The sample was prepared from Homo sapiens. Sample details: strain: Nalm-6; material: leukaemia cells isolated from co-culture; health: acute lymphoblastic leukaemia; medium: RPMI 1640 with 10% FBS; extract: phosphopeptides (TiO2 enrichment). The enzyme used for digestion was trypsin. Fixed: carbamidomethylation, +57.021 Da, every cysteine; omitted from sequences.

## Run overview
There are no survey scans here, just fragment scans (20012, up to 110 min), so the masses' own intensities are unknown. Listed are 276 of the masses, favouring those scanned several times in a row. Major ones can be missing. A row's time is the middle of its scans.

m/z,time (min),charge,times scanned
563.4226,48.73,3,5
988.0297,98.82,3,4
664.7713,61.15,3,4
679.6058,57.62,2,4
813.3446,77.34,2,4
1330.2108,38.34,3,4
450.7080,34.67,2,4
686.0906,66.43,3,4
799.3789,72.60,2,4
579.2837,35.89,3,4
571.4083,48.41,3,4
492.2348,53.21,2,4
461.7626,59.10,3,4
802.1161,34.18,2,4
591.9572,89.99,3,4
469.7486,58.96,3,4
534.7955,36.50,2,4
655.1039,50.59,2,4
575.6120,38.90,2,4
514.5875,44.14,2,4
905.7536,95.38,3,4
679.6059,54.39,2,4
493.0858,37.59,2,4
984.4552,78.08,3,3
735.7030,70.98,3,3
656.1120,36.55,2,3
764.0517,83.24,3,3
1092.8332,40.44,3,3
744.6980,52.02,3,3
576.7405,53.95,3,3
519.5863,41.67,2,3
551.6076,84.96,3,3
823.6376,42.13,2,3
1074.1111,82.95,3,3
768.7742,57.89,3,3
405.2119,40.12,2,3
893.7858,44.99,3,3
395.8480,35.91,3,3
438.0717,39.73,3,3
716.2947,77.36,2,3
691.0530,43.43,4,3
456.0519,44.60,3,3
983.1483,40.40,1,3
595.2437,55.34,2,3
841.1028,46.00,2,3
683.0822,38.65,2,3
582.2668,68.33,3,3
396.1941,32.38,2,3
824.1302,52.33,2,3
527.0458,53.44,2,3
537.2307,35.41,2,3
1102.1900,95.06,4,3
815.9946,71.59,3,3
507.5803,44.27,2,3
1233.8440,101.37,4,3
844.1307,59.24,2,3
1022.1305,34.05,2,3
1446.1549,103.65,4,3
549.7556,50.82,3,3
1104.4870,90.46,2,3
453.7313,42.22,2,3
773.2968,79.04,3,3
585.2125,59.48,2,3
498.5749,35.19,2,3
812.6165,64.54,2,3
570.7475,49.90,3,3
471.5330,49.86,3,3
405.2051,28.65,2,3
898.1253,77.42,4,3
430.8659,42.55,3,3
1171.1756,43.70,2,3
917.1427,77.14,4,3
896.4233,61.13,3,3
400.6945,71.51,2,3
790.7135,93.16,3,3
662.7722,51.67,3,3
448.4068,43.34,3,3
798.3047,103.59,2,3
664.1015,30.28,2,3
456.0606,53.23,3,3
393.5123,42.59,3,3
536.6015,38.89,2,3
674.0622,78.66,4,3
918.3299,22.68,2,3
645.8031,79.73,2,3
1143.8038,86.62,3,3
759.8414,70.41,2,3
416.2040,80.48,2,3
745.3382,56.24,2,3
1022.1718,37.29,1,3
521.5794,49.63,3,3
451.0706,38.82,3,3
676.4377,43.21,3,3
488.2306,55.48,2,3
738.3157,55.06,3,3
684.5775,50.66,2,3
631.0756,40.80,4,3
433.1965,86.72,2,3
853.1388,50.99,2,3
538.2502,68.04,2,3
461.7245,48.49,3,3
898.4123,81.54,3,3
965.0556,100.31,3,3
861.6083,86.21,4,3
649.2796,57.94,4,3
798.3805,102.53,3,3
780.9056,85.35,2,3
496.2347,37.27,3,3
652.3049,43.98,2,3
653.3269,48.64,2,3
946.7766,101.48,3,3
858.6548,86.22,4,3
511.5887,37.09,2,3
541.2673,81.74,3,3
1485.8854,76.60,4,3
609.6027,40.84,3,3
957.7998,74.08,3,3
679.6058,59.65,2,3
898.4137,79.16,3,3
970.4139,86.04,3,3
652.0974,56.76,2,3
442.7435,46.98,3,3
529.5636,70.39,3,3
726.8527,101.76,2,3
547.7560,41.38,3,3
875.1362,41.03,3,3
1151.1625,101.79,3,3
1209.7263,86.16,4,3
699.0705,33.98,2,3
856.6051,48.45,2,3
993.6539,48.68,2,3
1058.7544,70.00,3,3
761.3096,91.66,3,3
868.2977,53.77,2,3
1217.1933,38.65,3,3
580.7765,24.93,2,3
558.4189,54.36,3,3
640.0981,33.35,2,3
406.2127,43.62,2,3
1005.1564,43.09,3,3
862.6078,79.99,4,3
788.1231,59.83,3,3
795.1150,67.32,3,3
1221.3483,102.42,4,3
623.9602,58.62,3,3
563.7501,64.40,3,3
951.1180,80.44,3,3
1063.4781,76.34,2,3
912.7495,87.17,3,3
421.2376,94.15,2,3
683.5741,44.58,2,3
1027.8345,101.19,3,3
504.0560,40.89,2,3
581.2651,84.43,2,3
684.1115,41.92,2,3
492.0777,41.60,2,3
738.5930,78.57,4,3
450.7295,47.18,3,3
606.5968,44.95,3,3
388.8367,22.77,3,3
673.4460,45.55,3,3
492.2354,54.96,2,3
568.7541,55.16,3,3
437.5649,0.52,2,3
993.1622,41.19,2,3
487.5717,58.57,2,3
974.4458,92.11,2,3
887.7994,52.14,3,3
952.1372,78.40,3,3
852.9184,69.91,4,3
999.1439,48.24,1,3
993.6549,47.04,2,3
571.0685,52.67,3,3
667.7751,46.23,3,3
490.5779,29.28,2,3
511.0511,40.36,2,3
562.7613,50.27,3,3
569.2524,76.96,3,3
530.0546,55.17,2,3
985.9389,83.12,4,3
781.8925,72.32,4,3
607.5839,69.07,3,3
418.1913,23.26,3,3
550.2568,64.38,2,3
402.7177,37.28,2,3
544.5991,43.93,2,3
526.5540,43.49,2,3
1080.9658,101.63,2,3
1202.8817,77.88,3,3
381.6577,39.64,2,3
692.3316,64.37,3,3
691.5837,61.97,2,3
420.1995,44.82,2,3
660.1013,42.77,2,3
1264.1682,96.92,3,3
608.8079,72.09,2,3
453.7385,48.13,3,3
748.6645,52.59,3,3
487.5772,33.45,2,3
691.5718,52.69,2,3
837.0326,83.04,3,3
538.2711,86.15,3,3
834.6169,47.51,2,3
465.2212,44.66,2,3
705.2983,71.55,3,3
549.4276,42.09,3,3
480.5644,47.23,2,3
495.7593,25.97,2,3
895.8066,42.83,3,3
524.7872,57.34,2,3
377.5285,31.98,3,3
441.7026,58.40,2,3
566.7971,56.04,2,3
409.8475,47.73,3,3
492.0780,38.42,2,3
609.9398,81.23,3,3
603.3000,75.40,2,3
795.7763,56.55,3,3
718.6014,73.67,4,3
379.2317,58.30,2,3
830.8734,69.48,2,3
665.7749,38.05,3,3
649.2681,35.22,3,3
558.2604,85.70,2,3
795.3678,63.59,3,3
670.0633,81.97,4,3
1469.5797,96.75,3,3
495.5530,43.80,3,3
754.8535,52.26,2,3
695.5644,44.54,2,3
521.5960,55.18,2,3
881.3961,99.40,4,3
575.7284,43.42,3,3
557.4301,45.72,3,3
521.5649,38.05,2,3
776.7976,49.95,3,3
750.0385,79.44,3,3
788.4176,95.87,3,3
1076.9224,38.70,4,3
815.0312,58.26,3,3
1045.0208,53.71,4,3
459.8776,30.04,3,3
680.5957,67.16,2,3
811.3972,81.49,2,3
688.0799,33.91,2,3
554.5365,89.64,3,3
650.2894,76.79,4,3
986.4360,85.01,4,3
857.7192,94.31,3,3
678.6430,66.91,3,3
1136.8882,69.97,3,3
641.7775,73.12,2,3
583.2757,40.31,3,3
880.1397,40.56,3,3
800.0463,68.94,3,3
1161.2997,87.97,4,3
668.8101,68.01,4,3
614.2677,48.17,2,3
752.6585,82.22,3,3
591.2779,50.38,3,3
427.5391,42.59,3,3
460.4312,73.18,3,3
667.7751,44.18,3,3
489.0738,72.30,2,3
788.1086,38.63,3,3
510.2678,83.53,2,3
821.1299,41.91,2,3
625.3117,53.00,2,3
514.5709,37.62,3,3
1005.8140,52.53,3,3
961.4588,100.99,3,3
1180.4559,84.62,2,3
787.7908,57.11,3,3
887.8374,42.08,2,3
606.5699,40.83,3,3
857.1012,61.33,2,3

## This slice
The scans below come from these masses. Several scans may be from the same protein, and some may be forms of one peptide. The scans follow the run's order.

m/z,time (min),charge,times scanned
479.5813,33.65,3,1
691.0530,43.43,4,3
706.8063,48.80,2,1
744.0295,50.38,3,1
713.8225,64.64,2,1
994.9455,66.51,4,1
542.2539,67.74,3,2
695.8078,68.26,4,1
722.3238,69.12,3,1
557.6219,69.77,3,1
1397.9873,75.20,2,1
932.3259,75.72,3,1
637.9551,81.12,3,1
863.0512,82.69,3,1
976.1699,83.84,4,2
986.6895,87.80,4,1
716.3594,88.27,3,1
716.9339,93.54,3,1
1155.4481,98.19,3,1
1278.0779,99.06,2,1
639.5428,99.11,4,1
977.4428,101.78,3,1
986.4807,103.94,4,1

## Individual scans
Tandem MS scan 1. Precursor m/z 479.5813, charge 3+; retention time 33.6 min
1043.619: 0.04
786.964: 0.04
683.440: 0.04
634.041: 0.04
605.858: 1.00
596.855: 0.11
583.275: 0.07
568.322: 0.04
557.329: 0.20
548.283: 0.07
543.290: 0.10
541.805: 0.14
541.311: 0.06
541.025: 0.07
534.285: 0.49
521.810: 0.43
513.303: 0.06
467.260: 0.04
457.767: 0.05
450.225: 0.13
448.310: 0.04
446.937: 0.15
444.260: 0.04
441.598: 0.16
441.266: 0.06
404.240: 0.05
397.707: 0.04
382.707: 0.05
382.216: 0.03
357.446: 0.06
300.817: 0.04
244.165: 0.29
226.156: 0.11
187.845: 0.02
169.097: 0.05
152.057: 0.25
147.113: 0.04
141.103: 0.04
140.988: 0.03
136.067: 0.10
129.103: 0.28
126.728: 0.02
Peak assignments: -
Suggested sequence: not identified

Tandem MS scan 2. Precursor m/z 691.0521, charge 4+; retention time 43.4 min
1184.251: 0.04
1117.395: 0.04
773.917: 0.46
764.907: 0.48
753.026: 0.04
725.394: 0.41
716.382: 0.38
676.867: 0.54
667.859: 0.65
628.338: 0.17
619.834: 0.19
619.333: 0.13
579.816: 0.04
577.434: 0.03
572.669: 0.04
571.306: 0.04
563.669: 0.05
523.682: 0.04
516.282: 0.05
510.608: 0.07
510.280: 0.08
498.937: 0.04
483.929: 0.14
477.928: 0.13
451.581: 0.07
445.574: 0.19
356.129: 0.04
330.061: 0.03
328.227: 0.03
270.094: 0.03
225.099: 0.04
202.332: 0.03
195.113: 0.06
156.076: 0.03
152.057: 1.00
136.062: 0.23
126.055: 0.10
Peak assignments: y10^2 = 579.816, y11^2 = 628.338, y12^2 = 676.867, y12^3 = 451.581, y13^2 = 725.394, y13^3 = 483.929, y14^2 = 773.917, y14^3 = 516.282, b2 = 225.099, b10^2 = 572.669, y10-NH3^2 = 571.306, y11-H2O^2 = 619.333, y11-NH3^2 = 619.834, y12-H2O^2 = 667.859, y13-H2O^2 = 716.382, y14-H2O^2 = 764.907, b10-H3PO4^2 = 523.682, b10-H2O^2 = 563.669, b11-H3PO4 = 1117.395, int. PP = 195.113
Suggested sequence: SHS[Phospho]GTS[Phospho]PDNTAPPPPPPRPQPSHSR
Confidence: speculative, 35%
Also possible: S[Phospho]HSGTS[Phospho]PDNTAPPPPPPRPQPSHSR (speculative, 15%); SHSGT[Phospho]S[Phospho]PDNTAPPPPPPRPQPSHSR (speculative, 15%); SHSGTS[Phospho]PDNT[Phospho]APPPPPPRPQPSHSR (speculative, 10%)
The doubt is over which residue is modified.
From: RalBP1-associated Eps domain-containing protein 1 (REPS1, Q96D71), if the peptide is right

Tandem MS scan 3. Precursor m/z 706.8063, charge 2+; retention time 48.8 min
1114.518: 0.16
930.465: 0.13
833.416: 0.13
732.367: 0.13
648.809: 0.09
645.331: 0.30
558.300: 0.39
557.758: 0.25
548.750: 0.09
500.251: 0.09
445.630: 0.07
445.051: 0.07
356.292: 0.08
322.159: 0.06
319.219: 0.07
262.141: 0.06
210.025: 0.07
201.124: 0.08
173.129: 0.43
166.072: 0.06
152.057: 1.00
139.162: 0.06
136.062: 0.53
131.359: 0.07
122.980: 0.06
Peak assignments: y6 = 558.300, y7 = 645.331, y8 = 732.367, y9 = 833.416, y10 = 930.465, b2 = 201.124, y11-H3PO4^2 = 500.251, y12-H3PO4 = 1114.518, y12-H3PO4^2 = 557.758, a2 = 173.129
Suggested sequence: SLDS[Phospho]PTSSPGAGTR
Confidence: firm, 99%
From: GEM-interacting protein (GMIP, Q9P107)

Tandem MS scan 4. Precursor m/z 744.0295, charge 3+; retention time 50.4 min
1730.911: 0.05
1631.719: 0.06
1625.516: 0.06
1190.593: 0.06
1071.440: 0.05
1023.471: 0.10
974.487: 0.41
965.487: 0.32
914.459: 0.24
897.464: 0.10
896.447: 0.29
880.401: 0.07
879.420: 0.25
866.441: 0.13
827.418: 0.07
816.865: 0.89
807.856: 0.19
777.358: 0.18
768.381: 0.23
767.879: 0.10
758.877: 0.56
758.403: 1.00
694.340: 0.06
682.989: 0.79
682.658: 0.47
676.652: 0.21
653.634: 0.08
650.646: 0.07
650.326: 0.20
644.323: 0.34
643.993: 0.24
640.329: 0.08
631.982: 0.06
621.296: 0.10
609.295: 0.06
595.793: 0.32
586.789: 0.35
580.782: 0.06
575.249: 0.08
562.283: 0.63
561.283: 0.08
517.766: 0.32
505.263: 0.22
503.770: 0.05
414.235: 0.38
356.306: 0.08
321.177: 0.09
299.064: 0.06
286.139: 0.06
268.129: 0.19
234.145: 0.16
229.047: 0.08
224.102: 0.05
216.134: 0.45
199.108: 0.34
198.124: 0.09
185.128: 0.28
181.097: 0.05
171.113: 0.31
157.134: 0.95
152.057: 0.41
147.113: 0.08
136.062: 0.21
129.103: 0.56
Peak assignments: y1 = 147.113, y2 = 234.145, y3 = 321.177, y5 = 505.263, y6 = 562.283, y8 = 758.403, y11^2 = 575.249, y16^2 = 816.865, y20^2 = 1023.471, y20^3 = 682.658, b2 = 185.128, y1-H2O = 129.103, y2-H2O = 216.134, y7-NH3 = 644.323, y9-H3PO4 = 827.418, y10-H3PO4 = 914.459, y16-H3PO4^2 = 767.879, y16-H2O^2 = 807.856, y20-H3PO4^2 = 974.487, a2 = 157.134, int. PT-CO = 171.113, int. PT-H2O = 181.097, int. PT = 199.108, int. PTS-H2O = 268.129, int. PTS = 286.139, int. PTSK = 414.235, int. PEGSLH = 621.296, int. PTSKPE = 640.329, y20^3 M+1 = 682.989
Suggested sequence: ALPTSKPEGSLHSS[Phospho]PVGPSSSK
Confidence: good, 85%
Also possible: ALPTSKPEGSLHS[Phospho]SPVGPSSSK (speculative, 15%)
The doubt is over which residue is modified.
From: Zinc finger CCCH domain-containing protein 4 (ZC3H4, Q9UPT8)

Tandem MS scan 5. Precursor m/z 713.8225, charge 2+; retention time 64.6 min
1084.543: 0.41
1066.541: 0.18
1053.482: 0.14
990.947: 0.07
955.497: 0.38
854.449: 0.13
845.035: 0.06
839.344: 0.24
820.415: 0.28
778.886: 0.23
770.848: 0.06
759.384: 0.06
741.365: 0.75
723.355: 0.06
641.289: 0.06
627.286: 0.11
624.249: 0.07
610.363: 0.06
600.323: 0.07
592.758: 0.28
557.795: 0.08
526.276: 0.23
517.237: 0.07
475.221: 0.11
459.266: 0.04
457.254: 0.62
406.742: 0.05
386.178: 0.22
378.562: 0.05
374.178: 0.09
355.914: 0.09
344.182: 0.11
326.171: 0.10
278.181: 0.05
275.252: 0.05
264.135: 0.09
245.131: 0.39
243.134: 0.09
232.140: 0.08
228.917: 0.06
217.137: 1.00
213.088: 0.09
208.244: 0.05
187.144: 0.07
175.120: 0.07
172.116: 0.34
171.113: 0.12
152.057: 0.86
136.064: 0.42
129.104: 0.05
Peak assignments: y1 = 175.120, y2 = 232.140, y4 = 457.254, y5 = 624.249, y7 = 839.344, y9 = 1053.482, b2 = 245.131, b3 = 374.178, b4 = 475.221, y5-H3PO4 = 526.276, y7-H3PO4 = 741.365, y8-H3PO4 = 854.449, y9-H3PO4 = 955.497, y10-H3PO4 = 1084.543, a2 = 217.137, int. LE = 243.134, int. LET-H2O = 326.171, int. LET = 344.182
Suggested sequence: MLETLSQS[Phospho]PQGR
Confidence: firm, 99%
From: Poly(rC)-binding protein 1 (PCBP1, Q15365)

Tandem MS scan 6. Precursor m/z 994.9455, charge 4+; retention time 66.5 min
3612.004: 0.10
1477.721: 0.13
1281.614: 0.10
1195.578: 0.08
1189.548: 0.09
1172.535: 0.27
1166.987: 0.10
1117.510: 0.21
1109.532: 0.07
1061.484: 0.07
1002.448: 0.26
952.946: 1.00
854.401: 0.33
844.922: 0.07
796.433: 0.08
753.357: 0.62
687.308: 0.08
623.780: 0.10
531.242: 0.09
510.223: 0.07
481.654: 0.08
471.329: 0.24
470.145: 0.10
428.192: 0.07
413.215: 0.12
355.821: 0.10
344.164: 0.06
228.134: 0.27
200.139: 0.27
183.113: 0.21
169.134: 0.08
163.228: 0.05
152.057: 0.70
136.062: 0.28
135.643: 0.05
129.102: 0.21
Peak assignments: y3 = 413.215, y6 = 753.357, y7 = 854.401, y10 = 1195.578, y13 = 1477.721, b2 = 228.134, b10 = 1061.484, b11 = 1189.548, y1-H2O = 129.102, y4-H2O = 510.223, y18-H3PO4^2 = 952.946, y22-H3PO4^2 = 1117.510, y25-H3PO4^2 = 1281.614, b11-NH3 = 1172.535, a2 = 200.139, int. PVM[Oxidation] = 344.164, int. GQNQ = 428.192
Suggested sequence: QVPVM[Oxidation]QGTGM[Oxidation]QGASIQGGSQPGGFS[Phospho]PGQNQVTPQDHEK
Confidence: good, 90%
From: Cleavage stimulation factor subunit 2 (CSTF2, P33240)

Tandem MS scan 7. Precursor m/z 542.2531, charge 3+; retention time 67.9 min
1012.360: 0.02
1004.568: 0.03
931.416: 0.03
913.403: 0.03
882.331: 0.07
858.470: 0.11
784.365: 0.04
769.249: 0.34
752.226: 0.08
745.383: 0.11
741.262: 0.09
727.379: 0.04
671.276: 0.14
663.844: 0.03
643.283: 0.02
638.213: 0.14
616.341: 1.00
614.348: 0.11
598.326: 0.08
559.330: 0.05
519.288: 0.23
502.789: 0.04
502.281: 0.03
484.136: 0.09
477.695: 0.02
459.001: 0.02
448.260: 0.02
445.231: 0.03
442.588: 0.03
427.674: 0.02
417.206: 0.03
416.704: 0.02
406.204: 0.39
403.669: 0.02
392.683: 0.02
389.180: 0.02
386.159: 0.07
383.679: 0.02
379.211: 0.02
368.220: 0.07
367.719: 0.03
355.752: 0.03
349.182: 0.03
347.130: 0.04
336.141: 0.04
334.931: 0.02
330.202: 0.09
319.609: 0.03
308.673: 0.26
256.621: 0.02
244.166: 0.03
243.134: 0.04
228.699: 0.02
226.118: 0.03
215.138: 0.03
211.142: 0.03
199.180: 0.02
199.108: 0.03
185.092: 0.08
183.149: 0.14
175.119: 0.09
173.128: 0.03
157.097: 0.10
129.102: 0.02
Peak assignments: y1 = 175.119, y3 = 349.182, y5 = 519.288, y6 = 616.341, y6^2 = 308.673, b2 = 185.092, y6-H2O = 598.326, a2 = 157.097
Suggested sequence: SPRS[Phospho]ENEKPGLSSR via the M+1 peak
Confidence: speculative, 25%
Also possible: S[Phospho]PRSENEKPGLSSR via the M+1 peak (speculative, 15%)
The doubt is over which residue is modified.
From: Ankyrin repeat domain-containing protein 12 (ANKRD12, Q6UB98), if the peptide is right

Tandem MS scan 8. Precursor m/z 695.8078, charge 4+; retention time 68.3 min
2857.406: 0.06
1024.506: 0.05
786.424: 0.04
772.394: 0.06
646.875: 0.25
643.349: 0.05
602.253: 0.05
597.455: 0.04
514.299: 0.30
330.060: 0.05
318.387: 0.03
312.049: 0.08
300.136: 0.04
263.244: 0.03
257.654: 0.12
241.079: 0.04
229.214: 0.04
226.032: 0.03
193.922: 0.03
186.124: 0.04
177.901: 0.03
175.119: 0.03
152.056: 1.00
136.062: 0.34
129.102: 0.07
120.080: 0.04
Peak assignments: y1 = 175.119, y4 = 514.299, y4^2 = 257.654, y5 = 643.349, y6 = 772.394, b3-H3PO4 = 300.136
Suggested sequence: VS[Phospho]MGKPDPLRDSGTDDQEEEPLER
Confidence: speculative, 30%
Also possible: VSMGKPDPLRDS[Phospho]GTDDQEEEPLER (speculative, 20%); VSMGKPDPLRDSGT[Phospho]DDQEEEPLER (speculative, 10%)
The doubt is over which residue is modified.
From: Ribonuclease H2 subunit C (RNASEH2C, Q8TDP1), if the peptide is right

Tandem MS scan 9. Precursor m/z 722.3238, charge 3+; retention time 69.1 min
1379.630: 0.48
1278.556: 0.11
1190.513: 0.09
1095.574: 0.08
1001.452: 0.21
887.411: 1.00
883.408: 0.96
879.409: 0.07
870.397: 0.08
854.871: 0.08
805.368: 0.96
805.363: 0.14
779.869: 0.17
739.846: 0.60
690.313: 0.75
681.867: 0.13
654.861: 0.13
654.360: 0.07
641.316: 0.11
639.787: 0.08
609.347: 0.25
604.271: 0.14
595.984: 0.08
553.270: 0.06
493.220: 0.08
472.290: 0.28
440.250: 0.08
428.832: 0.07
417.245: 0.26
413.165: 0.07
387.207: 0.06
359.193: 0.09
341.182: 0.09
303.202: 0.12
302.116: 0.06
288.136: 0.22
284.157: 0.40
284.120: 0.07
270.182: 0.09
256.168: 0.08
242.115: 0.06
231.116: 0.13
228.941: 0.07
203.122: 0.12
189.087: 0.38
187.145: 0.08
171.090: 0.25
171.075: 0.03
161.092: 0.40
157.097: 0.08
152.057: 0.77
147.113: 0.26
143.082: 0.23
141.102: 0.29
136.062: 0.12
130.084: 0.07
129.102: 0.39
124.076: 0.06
Peak assignments: y1 = 147.113, y3 = 303.202, y4 = 417.245, y8 = 887.411, y9 = 1001.452, b2 = 189.087, b4 = 359.193, b12 = 1278.556, b12^2 = 639.787, y1-H2O = 129.102, y1-NH3 = 130.084, y11-H3PO4^2 = 604.271, y13-H3PO4 = 1379.630, y13-H3PO4^2 = 690.313, y14-H3PO4^2 = 739.846, y15-H3PO4^2 = 805.368, y17-H3PO4^2 = 883.408, b2-H2O = 171.075, b3-H2O = 284.157, b4-H2O = 341.182, b5-H2O = 440.250, a2 = 161.092, int. GV = 157.097, int. VM-CO = 203.122, int. VM = 231.116, int. IGV = 270.182, int. GVM = 288.136, int. GVMV = 387.207
Suggested sequence: STIGVMVTAS[Phospho]HNPEEDNGVK
Confidence: good, 95%
From: Phosphoacetylglucosamine mutase (PGM3, O95394)

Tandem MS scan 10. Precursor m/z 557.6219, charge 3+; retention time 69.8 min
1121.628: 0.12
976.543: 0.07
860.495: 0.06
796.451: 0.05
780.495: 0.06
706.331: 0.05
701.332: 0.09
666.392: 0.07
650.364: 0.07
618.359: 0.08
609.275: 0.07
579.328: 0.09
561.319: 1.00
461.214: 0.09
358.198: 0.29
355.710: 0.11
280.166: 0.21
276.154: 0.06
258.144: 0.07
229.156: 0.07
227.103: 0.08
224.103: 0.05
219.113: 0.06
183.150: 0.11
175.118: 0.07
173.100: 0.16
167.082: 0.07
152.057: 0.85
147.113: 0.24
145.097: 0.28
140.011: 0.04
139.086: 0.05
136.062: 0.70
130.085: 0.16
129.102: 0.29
Peak assignments: y1 = 147.113, y2 = 276.154, y10 = 1121.628, y10^2 = 561.319, y12^2 = 666.392, y1-H2O = 129.102, y1-NH3 = 130.085, y2-H2O = 258.144, y3-NH3 = 358.198, a2 = 145.097, int. PLRPD = 579.328, int. PLRPDA = 650.364
Suggested sequence: TAS[Phospho]PLPLRPDAPVEK
Confidence: fair, 75%
Also possible: T[Phospho]ASPLPLRPDAPVEK (speculative, 15%)
The doubt is over which residue is modified.
From: Chromodomain-helicase-DNA-binding protein 8 (CHD8, Q9HCK8)

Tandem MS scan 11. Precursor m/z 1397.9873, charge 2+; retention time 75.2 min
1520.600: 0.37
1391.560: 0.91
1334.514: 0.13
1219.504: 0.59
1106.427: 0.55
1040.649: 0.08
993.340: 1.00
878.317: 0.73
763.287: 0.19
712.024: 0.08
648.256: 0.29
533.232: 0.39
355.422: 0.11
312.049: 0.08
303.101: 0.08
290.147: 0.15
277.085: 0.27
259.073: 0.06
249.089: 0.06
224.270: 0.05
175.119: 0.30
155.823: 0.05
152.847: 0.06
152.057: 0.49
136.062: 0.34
Peak assignments: y1 = 175.119, y2 = 290.147, y4 = 533.232, y5 = 648.256, y6 = 763.287, y7 = 878.317, y8 = 993.340, y9 = 1106.427, y10 = 1219.504, y11 = 1334.514, y12 = 1391.560, y13 = 1520.600, b2 = 277.085, b2-H2O = 259.073, a2 = 249.089
Suggested sequence: M[Oxidation]ESEGGADDS[Phospho]AEEGDLLDDDDNEDR
Confidence: tentative, 50%
Also possible: M[Oxidation]ES[Phospho]EGGADDSAEEGDLLDDDDNEDR (tentative, 50%)
The doubt is over which residue is modified.
From: Heterogeneous nuclear ribonucleoproteins C1/C2 (HNRNPC, P07910)

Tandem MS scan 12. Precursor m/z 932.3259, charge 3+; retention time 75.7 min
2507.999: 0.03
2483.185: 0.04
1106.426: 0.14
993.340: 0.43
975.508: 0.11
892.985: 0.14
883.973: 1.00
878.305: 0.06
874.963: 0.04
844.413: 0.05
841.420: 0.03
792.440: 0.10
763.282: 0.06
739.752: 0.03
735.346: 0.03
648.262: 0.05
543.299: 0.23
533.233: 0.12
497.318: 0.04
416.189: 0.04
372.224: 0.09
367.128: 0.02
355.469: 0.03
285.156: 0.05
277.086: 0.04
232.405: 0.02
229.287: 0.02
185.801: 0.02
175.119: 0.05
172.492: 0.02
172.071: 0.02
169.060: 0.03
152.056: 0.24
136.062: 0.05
Peak assignments: y1 = 175.119, y4 = 533.233, y5 = 648.262, y6 = 763.282, y8 = 993.340, y9 = 1106.426, b2 = 277.086
Suggested sequence: M[Oxidation]ES[Phospho]EGGADDSAEEGDLLDDDDNEDR
Confidence: tentative, 50%
Also possible: M[Oxidation]ESEGGADDS[Phospho]AEEGDLLDDDDNEDR (tentative, 40%)
The doubt is over which residue is modified.
From: Heterogeneous nuclear ribonucleoproteins C1/C2 (HNRNPC, P07910)

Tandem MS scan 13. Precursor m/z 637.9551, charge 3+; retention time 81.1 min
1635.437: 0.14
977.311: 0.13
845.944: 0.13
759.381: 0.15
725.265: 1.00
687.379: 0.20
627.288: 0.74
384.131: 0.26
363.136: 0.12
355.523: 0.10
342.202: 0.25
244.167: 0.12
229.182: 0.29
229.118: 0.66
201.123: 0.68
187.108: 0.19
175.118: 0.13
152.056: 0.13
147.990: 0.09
Peak assignments: y2 = 244.167, y6 = 725.265, y6^2 = 363.136, b2 = 229.118, b3 = 342.202, b8 = 759.381, y6-H3PO4 = 627.288, a2 = 201.123, int. VS = 187.108
Suggested sequence: DLLVSSGSNNSLPCGS[Phospho]PK
Confidence: good, 90%
From: Protein PRR14L (PRR14L, Q5THK1)

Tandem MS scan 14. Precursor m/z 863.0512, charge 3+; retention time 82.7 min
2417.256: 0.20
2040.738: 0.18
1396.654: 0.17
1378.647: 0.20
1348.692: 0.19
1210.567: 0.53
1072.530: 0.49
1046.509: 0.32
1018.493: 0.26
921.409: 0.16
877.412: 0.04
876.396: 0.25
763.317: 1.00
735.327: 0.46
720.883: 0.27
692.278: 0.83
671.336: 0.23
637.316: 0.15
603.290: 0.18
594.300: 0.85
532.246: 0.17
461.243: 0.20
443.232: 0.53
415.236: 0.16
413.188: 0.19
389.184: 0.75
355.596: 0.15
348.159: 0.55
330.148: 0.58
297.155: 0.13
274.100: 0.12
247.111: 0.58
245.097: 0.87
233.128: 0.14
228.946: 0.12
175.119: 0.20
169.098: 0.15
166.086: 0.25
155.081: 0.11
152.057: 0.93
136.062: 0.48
Peak assignments: y1 = 175.119, y5 = 532.246, y6 = 603.290, y7 = 763.317, y8 = 876.396, y10 = 1072.530, b2 = 247.111, b3 = 348.159, b4 = 461.243, y14-H3PO4 = 1396.654, b3-H2O = 330.148, b4-H2O = 443.232, int. PYQ = 389.184, int. PM[Oxidation]PA = 413.188
Suggested sequence: VM[Oxidation]TIPYQPM[Oxidation]PASS[Phospho]PVICAGGQDR
Confidence: fair, 70%
Also possible: VM[Oxidation]TIPYQPM[Oxidation]PAS[Phospho]SPVICAGGQDR (speculative, 15%)
The doubt is over which residue is modified.
From: Poly(rC)-binding protein 1 (PCBP1, Q15365)

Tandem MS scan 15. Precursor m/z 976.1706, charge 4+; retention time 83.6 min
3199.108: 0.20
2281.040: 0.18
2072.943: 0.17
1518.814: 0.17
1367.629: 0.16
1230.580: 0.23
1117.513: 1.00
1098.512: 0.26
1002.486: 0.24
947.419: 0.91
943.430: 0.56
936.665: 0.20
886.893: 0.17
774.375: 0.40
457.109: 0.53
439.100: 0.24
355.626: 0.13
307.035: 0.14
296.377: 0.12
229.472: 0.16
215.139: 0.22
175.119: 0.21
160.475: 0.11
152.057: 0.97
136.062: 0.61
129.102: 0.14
Peak assignments: y1 = 175.119, y6 = 774.375, y8 = 1002.486, y9 = 1117.513, a2 = 215.139
Suggested sequence: ELNS[Phospho]NHDGADETSEKEQQEAIEHIDEVQNEIDR
Confidence: speculative, 25%
Also possible: ELNSNHDGADETS[Phospho]EKEQQEAIEHIDEVQNEIDR (speculative, 20%); ELNSNHDGADET[Phospho]SEKEQQEAIEHIDEVQNEIDR (speculative, 10%)
The doubt is over which residue is modified.
From: a variant or close relative of Protein SET (SET, Q01105), if the peptide is right

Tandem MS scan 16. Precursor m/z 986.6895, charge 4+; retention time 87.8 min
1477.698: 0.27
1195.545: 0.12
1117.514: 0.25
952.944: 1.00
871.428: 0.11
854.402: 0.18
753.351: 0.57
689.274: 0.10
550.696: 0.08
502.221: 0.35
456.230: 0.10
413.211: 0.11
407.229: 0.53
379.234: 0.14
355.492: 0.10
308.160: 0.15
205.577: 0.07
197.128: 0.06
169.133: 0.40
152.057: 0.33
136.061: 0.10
Against scan 6, the neutral mass is about 33.02 Da lighter. Shared peaks include that scan's y3, y6, y7 and y13.
Peak assignments: y3 = 413.211, y6 = 753.351, y7 = 854.402, y13 = 1477.698, b3 = 308.160, b4 = 407.229, y18-H3PO4^2 = 952.944, y22-H3PO4^2 = 1117.514, a4 = 379.234, int. VP-CO = 169.133, int. VP = 197.128
Suggested sequence: [Gln->pyro-Glu]-QVPVM[Oxidation]QGTGMQGASIQGGSQPGGFS[Phospho]PGQNQVTPQDHEK
Confidence: tentative, 60%
From: Cleavage stimulation factor subunit 2 (CSTF2, P33240), if the peptide is right

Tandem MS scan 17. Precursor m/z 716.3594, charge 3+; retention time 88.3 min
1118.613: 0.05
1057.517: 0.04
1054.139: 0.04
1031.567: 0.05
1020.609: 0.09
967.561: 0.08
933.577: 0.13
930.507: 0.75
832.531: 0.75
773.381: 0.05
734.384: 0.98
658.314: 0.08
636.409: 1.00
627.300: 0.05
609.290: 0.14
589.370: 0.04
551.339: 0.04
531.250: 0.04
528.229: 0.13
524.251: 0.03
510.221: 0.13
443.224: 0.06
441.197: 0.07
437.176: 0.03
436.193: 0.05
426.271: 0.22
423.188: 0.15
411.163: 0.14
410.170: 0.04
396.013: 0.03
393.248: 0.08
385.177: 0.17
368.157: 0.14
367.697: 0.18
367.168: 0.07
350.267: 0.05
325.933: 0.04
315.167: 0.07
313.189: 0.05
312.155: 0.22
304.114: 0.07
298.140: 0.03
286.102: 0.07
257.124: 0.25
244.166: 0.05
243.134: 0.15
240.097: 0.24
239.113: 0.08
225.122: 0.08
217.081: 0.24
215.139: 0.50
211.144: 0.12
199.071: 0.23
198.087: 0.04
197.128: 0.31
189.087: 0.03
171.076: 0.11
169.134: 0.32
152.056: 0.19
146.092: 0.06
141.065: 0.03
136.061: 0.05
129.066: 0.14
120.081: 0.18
Peak assignments: y2 = 244.166, y3 = 411.163, y4 = 524.251, y6 = 734.384, y6^2 = 367.697, y8 = 930.507, y9 = 1031.567, b2 = 243.134, b7 = 773.381, y3-H3PO4 = 313.189, y4-H3PO4 = 426.271, y6-H3PO4 = 636.409, y8-H3PO4 = 832.531, y9-H3PO4 = 933.577, y10-H3PO4 = 1020.609, b2-H2O = 225.122, b3-H2O = 312.155, b4-H2O = 441.197, b5-H2O = 528.229, b6-H2O = 627.300, a2 = 215.139, int. PV-CO = 169.134, int. ST-H2O = 171.076, int. ST = 189.087, int. PV = 197.128, int. SE-H2O = 199.071, int. PL = 211.144, int. SE = 217.081, int. QQ = 257.124, int. SES-H2O = 286.102, int. SES = 304.114, int. SVQ = 315.167, int. SVQQ = 443.224
Suggested sequence: ELSESVQQQSTPVPLIS[Phospho]PK
Confidence: firm, 99%
From: MYND-type zinc finger-containing chromatin reader ZMYND8 (ZMYND8, Q9ULU4)

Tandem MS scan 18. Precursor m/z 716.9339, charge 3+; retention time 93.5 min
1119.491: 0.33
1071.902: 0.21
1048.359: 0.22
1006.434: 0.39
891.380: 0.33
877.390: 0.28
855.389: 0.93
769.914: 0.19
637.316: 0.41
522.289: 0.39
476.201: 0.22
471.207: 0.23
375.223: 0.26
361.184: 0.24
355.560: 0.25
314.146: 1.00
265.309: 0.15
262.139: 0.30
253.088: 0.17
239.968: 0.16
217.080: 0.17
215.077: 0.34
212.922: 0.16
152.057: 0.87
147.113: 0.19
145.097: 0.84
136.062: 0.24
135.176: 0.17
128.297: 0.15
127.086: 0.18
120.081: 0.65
Peak assignments: y1 = 147.113, y2 = 262.139, y3 = 375.223, y4 = 522.289, y5 = 637.316, y7 = 855.389, a2 = 145.097, Imm-F = 120.081
Suggested sequence: ATS[Phospho]SHFSAS[Phospho]EESMDFLDK
Confidence: speculative, 10%
Also possible: AT[Phospho]SSHFSAS[Phospho]EESMDFLDK (speculative, 10%); ATS[Phospho]SHFS[Phospho]ASEESMDFLDK (speculative, 10%); AT[Phospho]SSHFS[Phospho]ASEESMDFLDK (speculative, 10%)
The doubt is over which residue is modified.
From: MYND-type zinc finger-containing chromatin reader ZMYND8 (ZMYND8, Q9ULU4), if the peptide is right

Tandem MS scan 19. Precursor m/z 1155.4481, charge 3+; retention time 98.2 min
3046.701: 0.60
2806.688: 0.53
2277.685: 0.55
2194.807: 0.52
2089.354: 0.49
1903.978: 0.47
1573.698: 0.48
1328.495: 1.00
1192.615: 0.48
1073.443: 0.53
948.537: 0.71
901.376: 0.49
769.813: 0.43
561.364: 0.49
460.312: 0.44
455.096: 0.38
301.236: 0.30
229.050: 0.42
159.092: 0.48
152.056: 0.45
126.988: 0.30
Peak assignments: y4 = 460.312, y5 = 561.364, y10 = 948.537, y12 = 1192.615, b7 = 901.376, b12-NH3 = 1328.495, Imm-W = 159.092
Suggested sequence: QDRENEEGDTGNWYS[Phospho]S[Phospho]DEDEGGSSVTSILK
Confidence: speculative, 20%
Also possible: QDRENEEGDTGNWY[Phospho]S[Phospho]SDEDEGGSSVTSILK (speculative, 15%); QDRENEEGDTGNWY[Phospho]SS[Phospho]DEDEGGSSVTSILK (speculative, 10%)
The doubt is over which residue is modified.
From: Zinc finger CCCH domain-containing protein 4 (ZC3H4, Q9UPT8), if the peptide is right

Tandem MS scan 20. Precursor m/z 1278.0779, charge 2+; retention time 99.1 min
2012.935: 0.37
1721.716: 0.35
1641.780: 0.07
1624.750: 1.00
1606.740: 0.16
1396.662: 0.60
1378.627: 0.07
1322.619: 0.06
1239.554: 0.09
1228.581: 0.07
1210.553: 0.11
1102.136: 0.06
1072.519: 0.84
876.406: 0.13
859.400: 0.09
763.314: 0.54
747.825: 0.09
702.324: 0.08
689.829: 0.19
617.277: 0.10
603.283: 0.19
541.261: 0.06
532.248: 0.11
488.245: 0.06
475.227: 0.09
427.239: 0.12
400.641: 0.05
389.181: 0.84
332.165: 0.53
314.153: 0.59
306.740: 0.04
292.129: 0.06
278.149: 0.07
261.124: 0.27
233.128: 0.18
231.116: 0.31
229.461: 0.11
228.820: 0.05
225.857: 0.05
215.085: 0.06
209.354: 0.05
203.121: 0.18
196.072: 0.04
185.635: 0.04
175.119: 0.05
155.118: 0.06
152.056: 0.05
Peak assignments: y1 = 175.119, y4 = 475.227, y5 = 532.248, y6 = 603.283, y7 = 763.314, y8 = 876.406, y10 = 1072.519, y14^2 = 747.825, b2 = 231.116, b3 = 332.165, y12-H3PO4 = 1228.581, y14-H3PO4 = 1396.662, y16-H3PO4 = 1624.750, y19-H3PO4 = 2012.935, b3-H2O = 314.153, b4-H2O = 427.239, a2 = 203.121, int. PY-CO = 233.128, int. PY = 261.124, int. YQ = 292.129, int. PYQ = 389.181, int. PYQPM = 617.277
Suggested sequence: VMTIPYQPMPASS[Phospho]PVICAGGQDR
Confidence: good, 90%
Also possible: VMTIPYQPMPAS[Phospho]SPVICAGGQDR (speculative, 10%)
The doubt is over which residue is modified.
From: Poly(rC)-binding protein 1 (PCBP1, Q15365)

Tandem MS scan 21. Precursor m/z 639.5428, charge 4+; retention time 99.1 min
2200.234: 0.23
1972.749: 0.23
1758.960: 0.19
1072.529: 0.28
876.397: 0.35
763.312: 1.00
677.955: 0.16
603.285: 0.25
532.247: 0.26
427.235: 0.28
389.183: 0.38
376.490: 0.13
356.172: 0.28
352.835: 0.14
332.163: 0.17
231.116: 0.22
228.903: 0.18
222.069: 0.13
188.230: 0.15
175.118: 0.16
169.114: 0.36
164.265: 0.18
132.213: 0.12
Same neutral mass as scan 20, at another charge and at about the same time. The peaks in common include scan 20's b2, b3, y1, y5, y6, y7, y8 and y10.
Peak assignments: y1 = 175.118, y5 = 532.247, y6 = 603.285, y7 = 763.312, y8 = 876.397, y10 = 1072.529, b2 = 231.116, b3 = 332.163, b4-H2O = 427.235, int. PYQ = 389.183
Suggested sequence: VMTIPYQPMPASS[Phospho]PVICAGGQDR
Confidence: fair, 65%
Also possible: VMTIPYQPMPAS[Phospho]SPVICAGGQDR (speculative, 15%); VMTIPY[Phospho]QPMPASSPVICAGGQDR (speculative, 5%)
The doubt is over which residue is modified.
From: Poly(rC)-binding protein 1 (PCBP1, Q15365)

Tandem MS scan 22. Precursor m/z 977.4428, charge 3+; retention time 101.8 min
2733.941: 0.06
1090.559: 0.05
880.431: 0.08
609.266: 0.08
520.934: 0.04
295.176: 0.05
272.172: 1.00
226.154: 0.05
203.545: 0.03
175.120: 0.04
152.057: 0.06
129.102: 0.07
Peak assignments: y1 = 175.120, y2 = 272.172, y10 = 880.431, y12 = 1090.559, int. PK = 226.154
Suggested sequence: SFS[Phospho]PKS[Phospho]PLELGEKLS[Phospho]PLPGGPGAGDPR
Confidence: speculative, 30%
Also possible: S[Phospho]FSPKS[Phospho]PLELGEKLS[Phospho]PLPGGPGAGDPR (speculative, 10%); S[Phospho]FS[Phospho]PKSPLELGEKLS[Phospho]PLPGGPGAGDPR (speculative, 10%); S[Phospho]FS[Phospho]PKS[Phospho]PLELGEKLSPLPGGPGAGDPR (speculative, 5%)
The doubt is over which residue is modified.
From: NGFI-A-binding protein 2 (NAB2, Q15742), if the peptide is right

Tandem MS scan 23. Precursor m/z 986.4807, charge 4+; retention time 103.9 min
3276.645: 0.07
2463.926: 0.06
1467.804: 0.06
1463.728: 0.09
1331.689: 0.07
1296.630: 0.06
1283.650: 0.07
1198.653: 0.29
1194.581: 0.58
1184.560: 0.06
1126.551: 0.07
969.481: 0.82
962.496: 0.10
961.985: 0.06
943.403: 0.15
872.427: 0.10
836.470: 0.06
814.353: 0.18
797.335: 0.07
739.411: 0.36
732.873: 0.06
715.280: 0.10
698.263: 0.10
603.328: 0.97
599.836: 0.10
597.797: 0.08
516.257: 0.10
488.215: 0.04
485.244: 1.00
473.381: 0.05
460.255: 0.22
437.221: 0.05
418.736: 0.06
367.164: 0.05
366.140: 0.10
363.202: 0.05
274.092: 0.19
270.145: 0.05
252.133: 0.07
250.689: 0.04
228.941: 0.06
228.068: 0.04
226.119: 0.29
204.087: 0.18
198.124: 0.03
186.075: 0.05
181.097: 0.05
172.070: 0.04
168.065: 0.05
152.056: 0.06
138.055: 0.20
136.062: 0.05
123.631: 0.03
Peak assignments: y5 = 603.328, y8 = 872.427, y9 = 969.481, y9^2 = 485.244, y11 = 1194.581, y11^2 = 597.797, y14 = 1463.728, y19^2 = 961.985, b6 = 715.280, b7 = 814.353, b8 = 943.403, b10 = 1184.560, b6-NH3 = 698.263, b7-NH3 = 797.335, int. QP-CO = 198.124, int. QP = 226.119, int. PPG = 252.133, int. APT = 270.145, int. PPPA = 363.202, int. PPPPA = 460.255
Suggested sequence: QQEEEAVELQPPPPAPLS[Phospho]PPPPAPTAPQPPGDPLMSR
Confidence: good, 90%
From: Phostensin (PPP1R18, Q6NYC8)

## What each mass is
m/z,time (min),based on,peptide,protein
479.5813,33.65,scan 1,not assigned,-
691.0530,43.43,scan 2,SHS[Phospho]GTS[Phospho]PDNTAPPPPPPRPQPSHSR (only a guess),"REPS1, if the peptide is right"
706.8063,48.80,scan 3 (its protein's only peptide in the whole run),SLDS[Phospho]PTSSPGAGTR,GMIP (rests on one peptide)
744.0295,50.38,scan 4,ALPTSKPEGSLHSS[Phospho]PVGPSSSK (site uncertain),ZC3H4
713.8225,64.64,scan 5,MLETLSQS[Phospho]PQGR,PCBP1
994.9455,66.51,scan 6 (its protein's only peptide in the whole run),QVPVM[Oxidation]QGTGM[Oxidation]QGASIQGGSQPGGFS[Phospho]PGQNQVTPQDHEK,CSTF2 (rests on one peptide)
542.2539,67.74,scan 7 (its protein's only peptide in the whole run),SPRS[Phospho]ENEKPGLSSR via the M+1 peak (only a guess),"ANKRD12, if the peptide is right (rests on one peptide)"
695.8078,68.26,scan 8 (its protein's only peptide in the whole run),VS[Phospho]MGKPDPLRDSGTDDQEEEPLER (only a guess),"RNASEH2C, if the peptide is right (rests on one peptide)"
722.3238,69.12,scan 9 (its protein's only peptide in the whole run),STIGVMVTAS[Phospho]HNPEEDNGVK,PGM3 (rests on one peptide)
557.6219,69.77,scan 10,TAS[Phospho]PLPLRPDAPVEK (site uncertain),CHD8
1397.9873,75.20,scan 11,M[Oxidation]ESEGGADDS[Phospho]AEEGDLLDDDDNEDR (site uncertain),HNRNPC
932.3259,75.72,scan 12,M[Oxidation]ES[Phospho]EGGADDSAEEGDLLDDDDNEDR (site uncertain),HNRNPC
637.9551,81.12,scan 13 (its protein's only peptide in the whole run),DLLVSSGSNNSLPCGS[Phospho]PK,PRR14L (rests on one peptide)
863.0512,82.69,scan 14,VM[Oxidation]TIPYQPM[Oxidation]PASS[Phospho]PVICAGGQDR (site uncertain),PCBP1
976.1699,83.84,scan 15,ELNS[Phospho]NHDGADETSEKEQQEAIEHIDEVQNEIDR (only a guess),"a variant or close relative of SET, if the peptide is right"
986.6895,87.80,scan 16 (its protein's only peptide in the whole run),[Gln->pyro-Glu]-QVPVM[Oxidation]QGTGMQGASIQGGSQPGGFS[Phospho]PGQNQVTPQDHEK (uncertain),"CSTF2, if the peptide is right (rests on one peptide)"
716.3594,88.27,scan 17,ELSESVQQQSTPVPLIS[Phospho]PK,ZMYND8
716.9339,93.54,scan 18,ATS[Phospho]SHFSAS[Phospho]EESMDFLDK (only a guess),"ZMYND8, if the peptide is right"
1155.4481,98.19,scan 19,QDRENEEGDTGNWYS[Phospho]S[Phospho]DEDEGGSSVTSILK (only a guess),"ZC3H4, if the peptide is right"
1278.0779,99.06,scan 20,VMTIPYQPMPASS[Phospho]PVICAGGQDR (site uncertain),PCBP1
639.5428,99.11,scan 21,VMTIPYQPMPASS[Phospho]PVICAGGQDR (site uncertain),PCBP1
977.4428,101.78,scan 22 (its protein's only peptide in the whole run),SFS[Phospho]PKS[Phospho]PLELGEKLS[Phospho]PLPGGPGAGDPR (only a guess),"NAB2, if the peptide is right (rests on one peptide)"
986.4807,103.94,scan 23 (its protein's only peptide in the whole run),QQEEEAVELQPPPPAPLS[Phospho]PPPPAPTAPQPPGDPLMSR,PPP1R18 (rests on one peptide)

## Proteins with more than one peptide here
- Scans 5, 14, 20 and 21: 2 peptides of Poly(rC)-binding protein 1 (PCBP1, Q15365). These scans cover residues 166-200 of its 356 residues.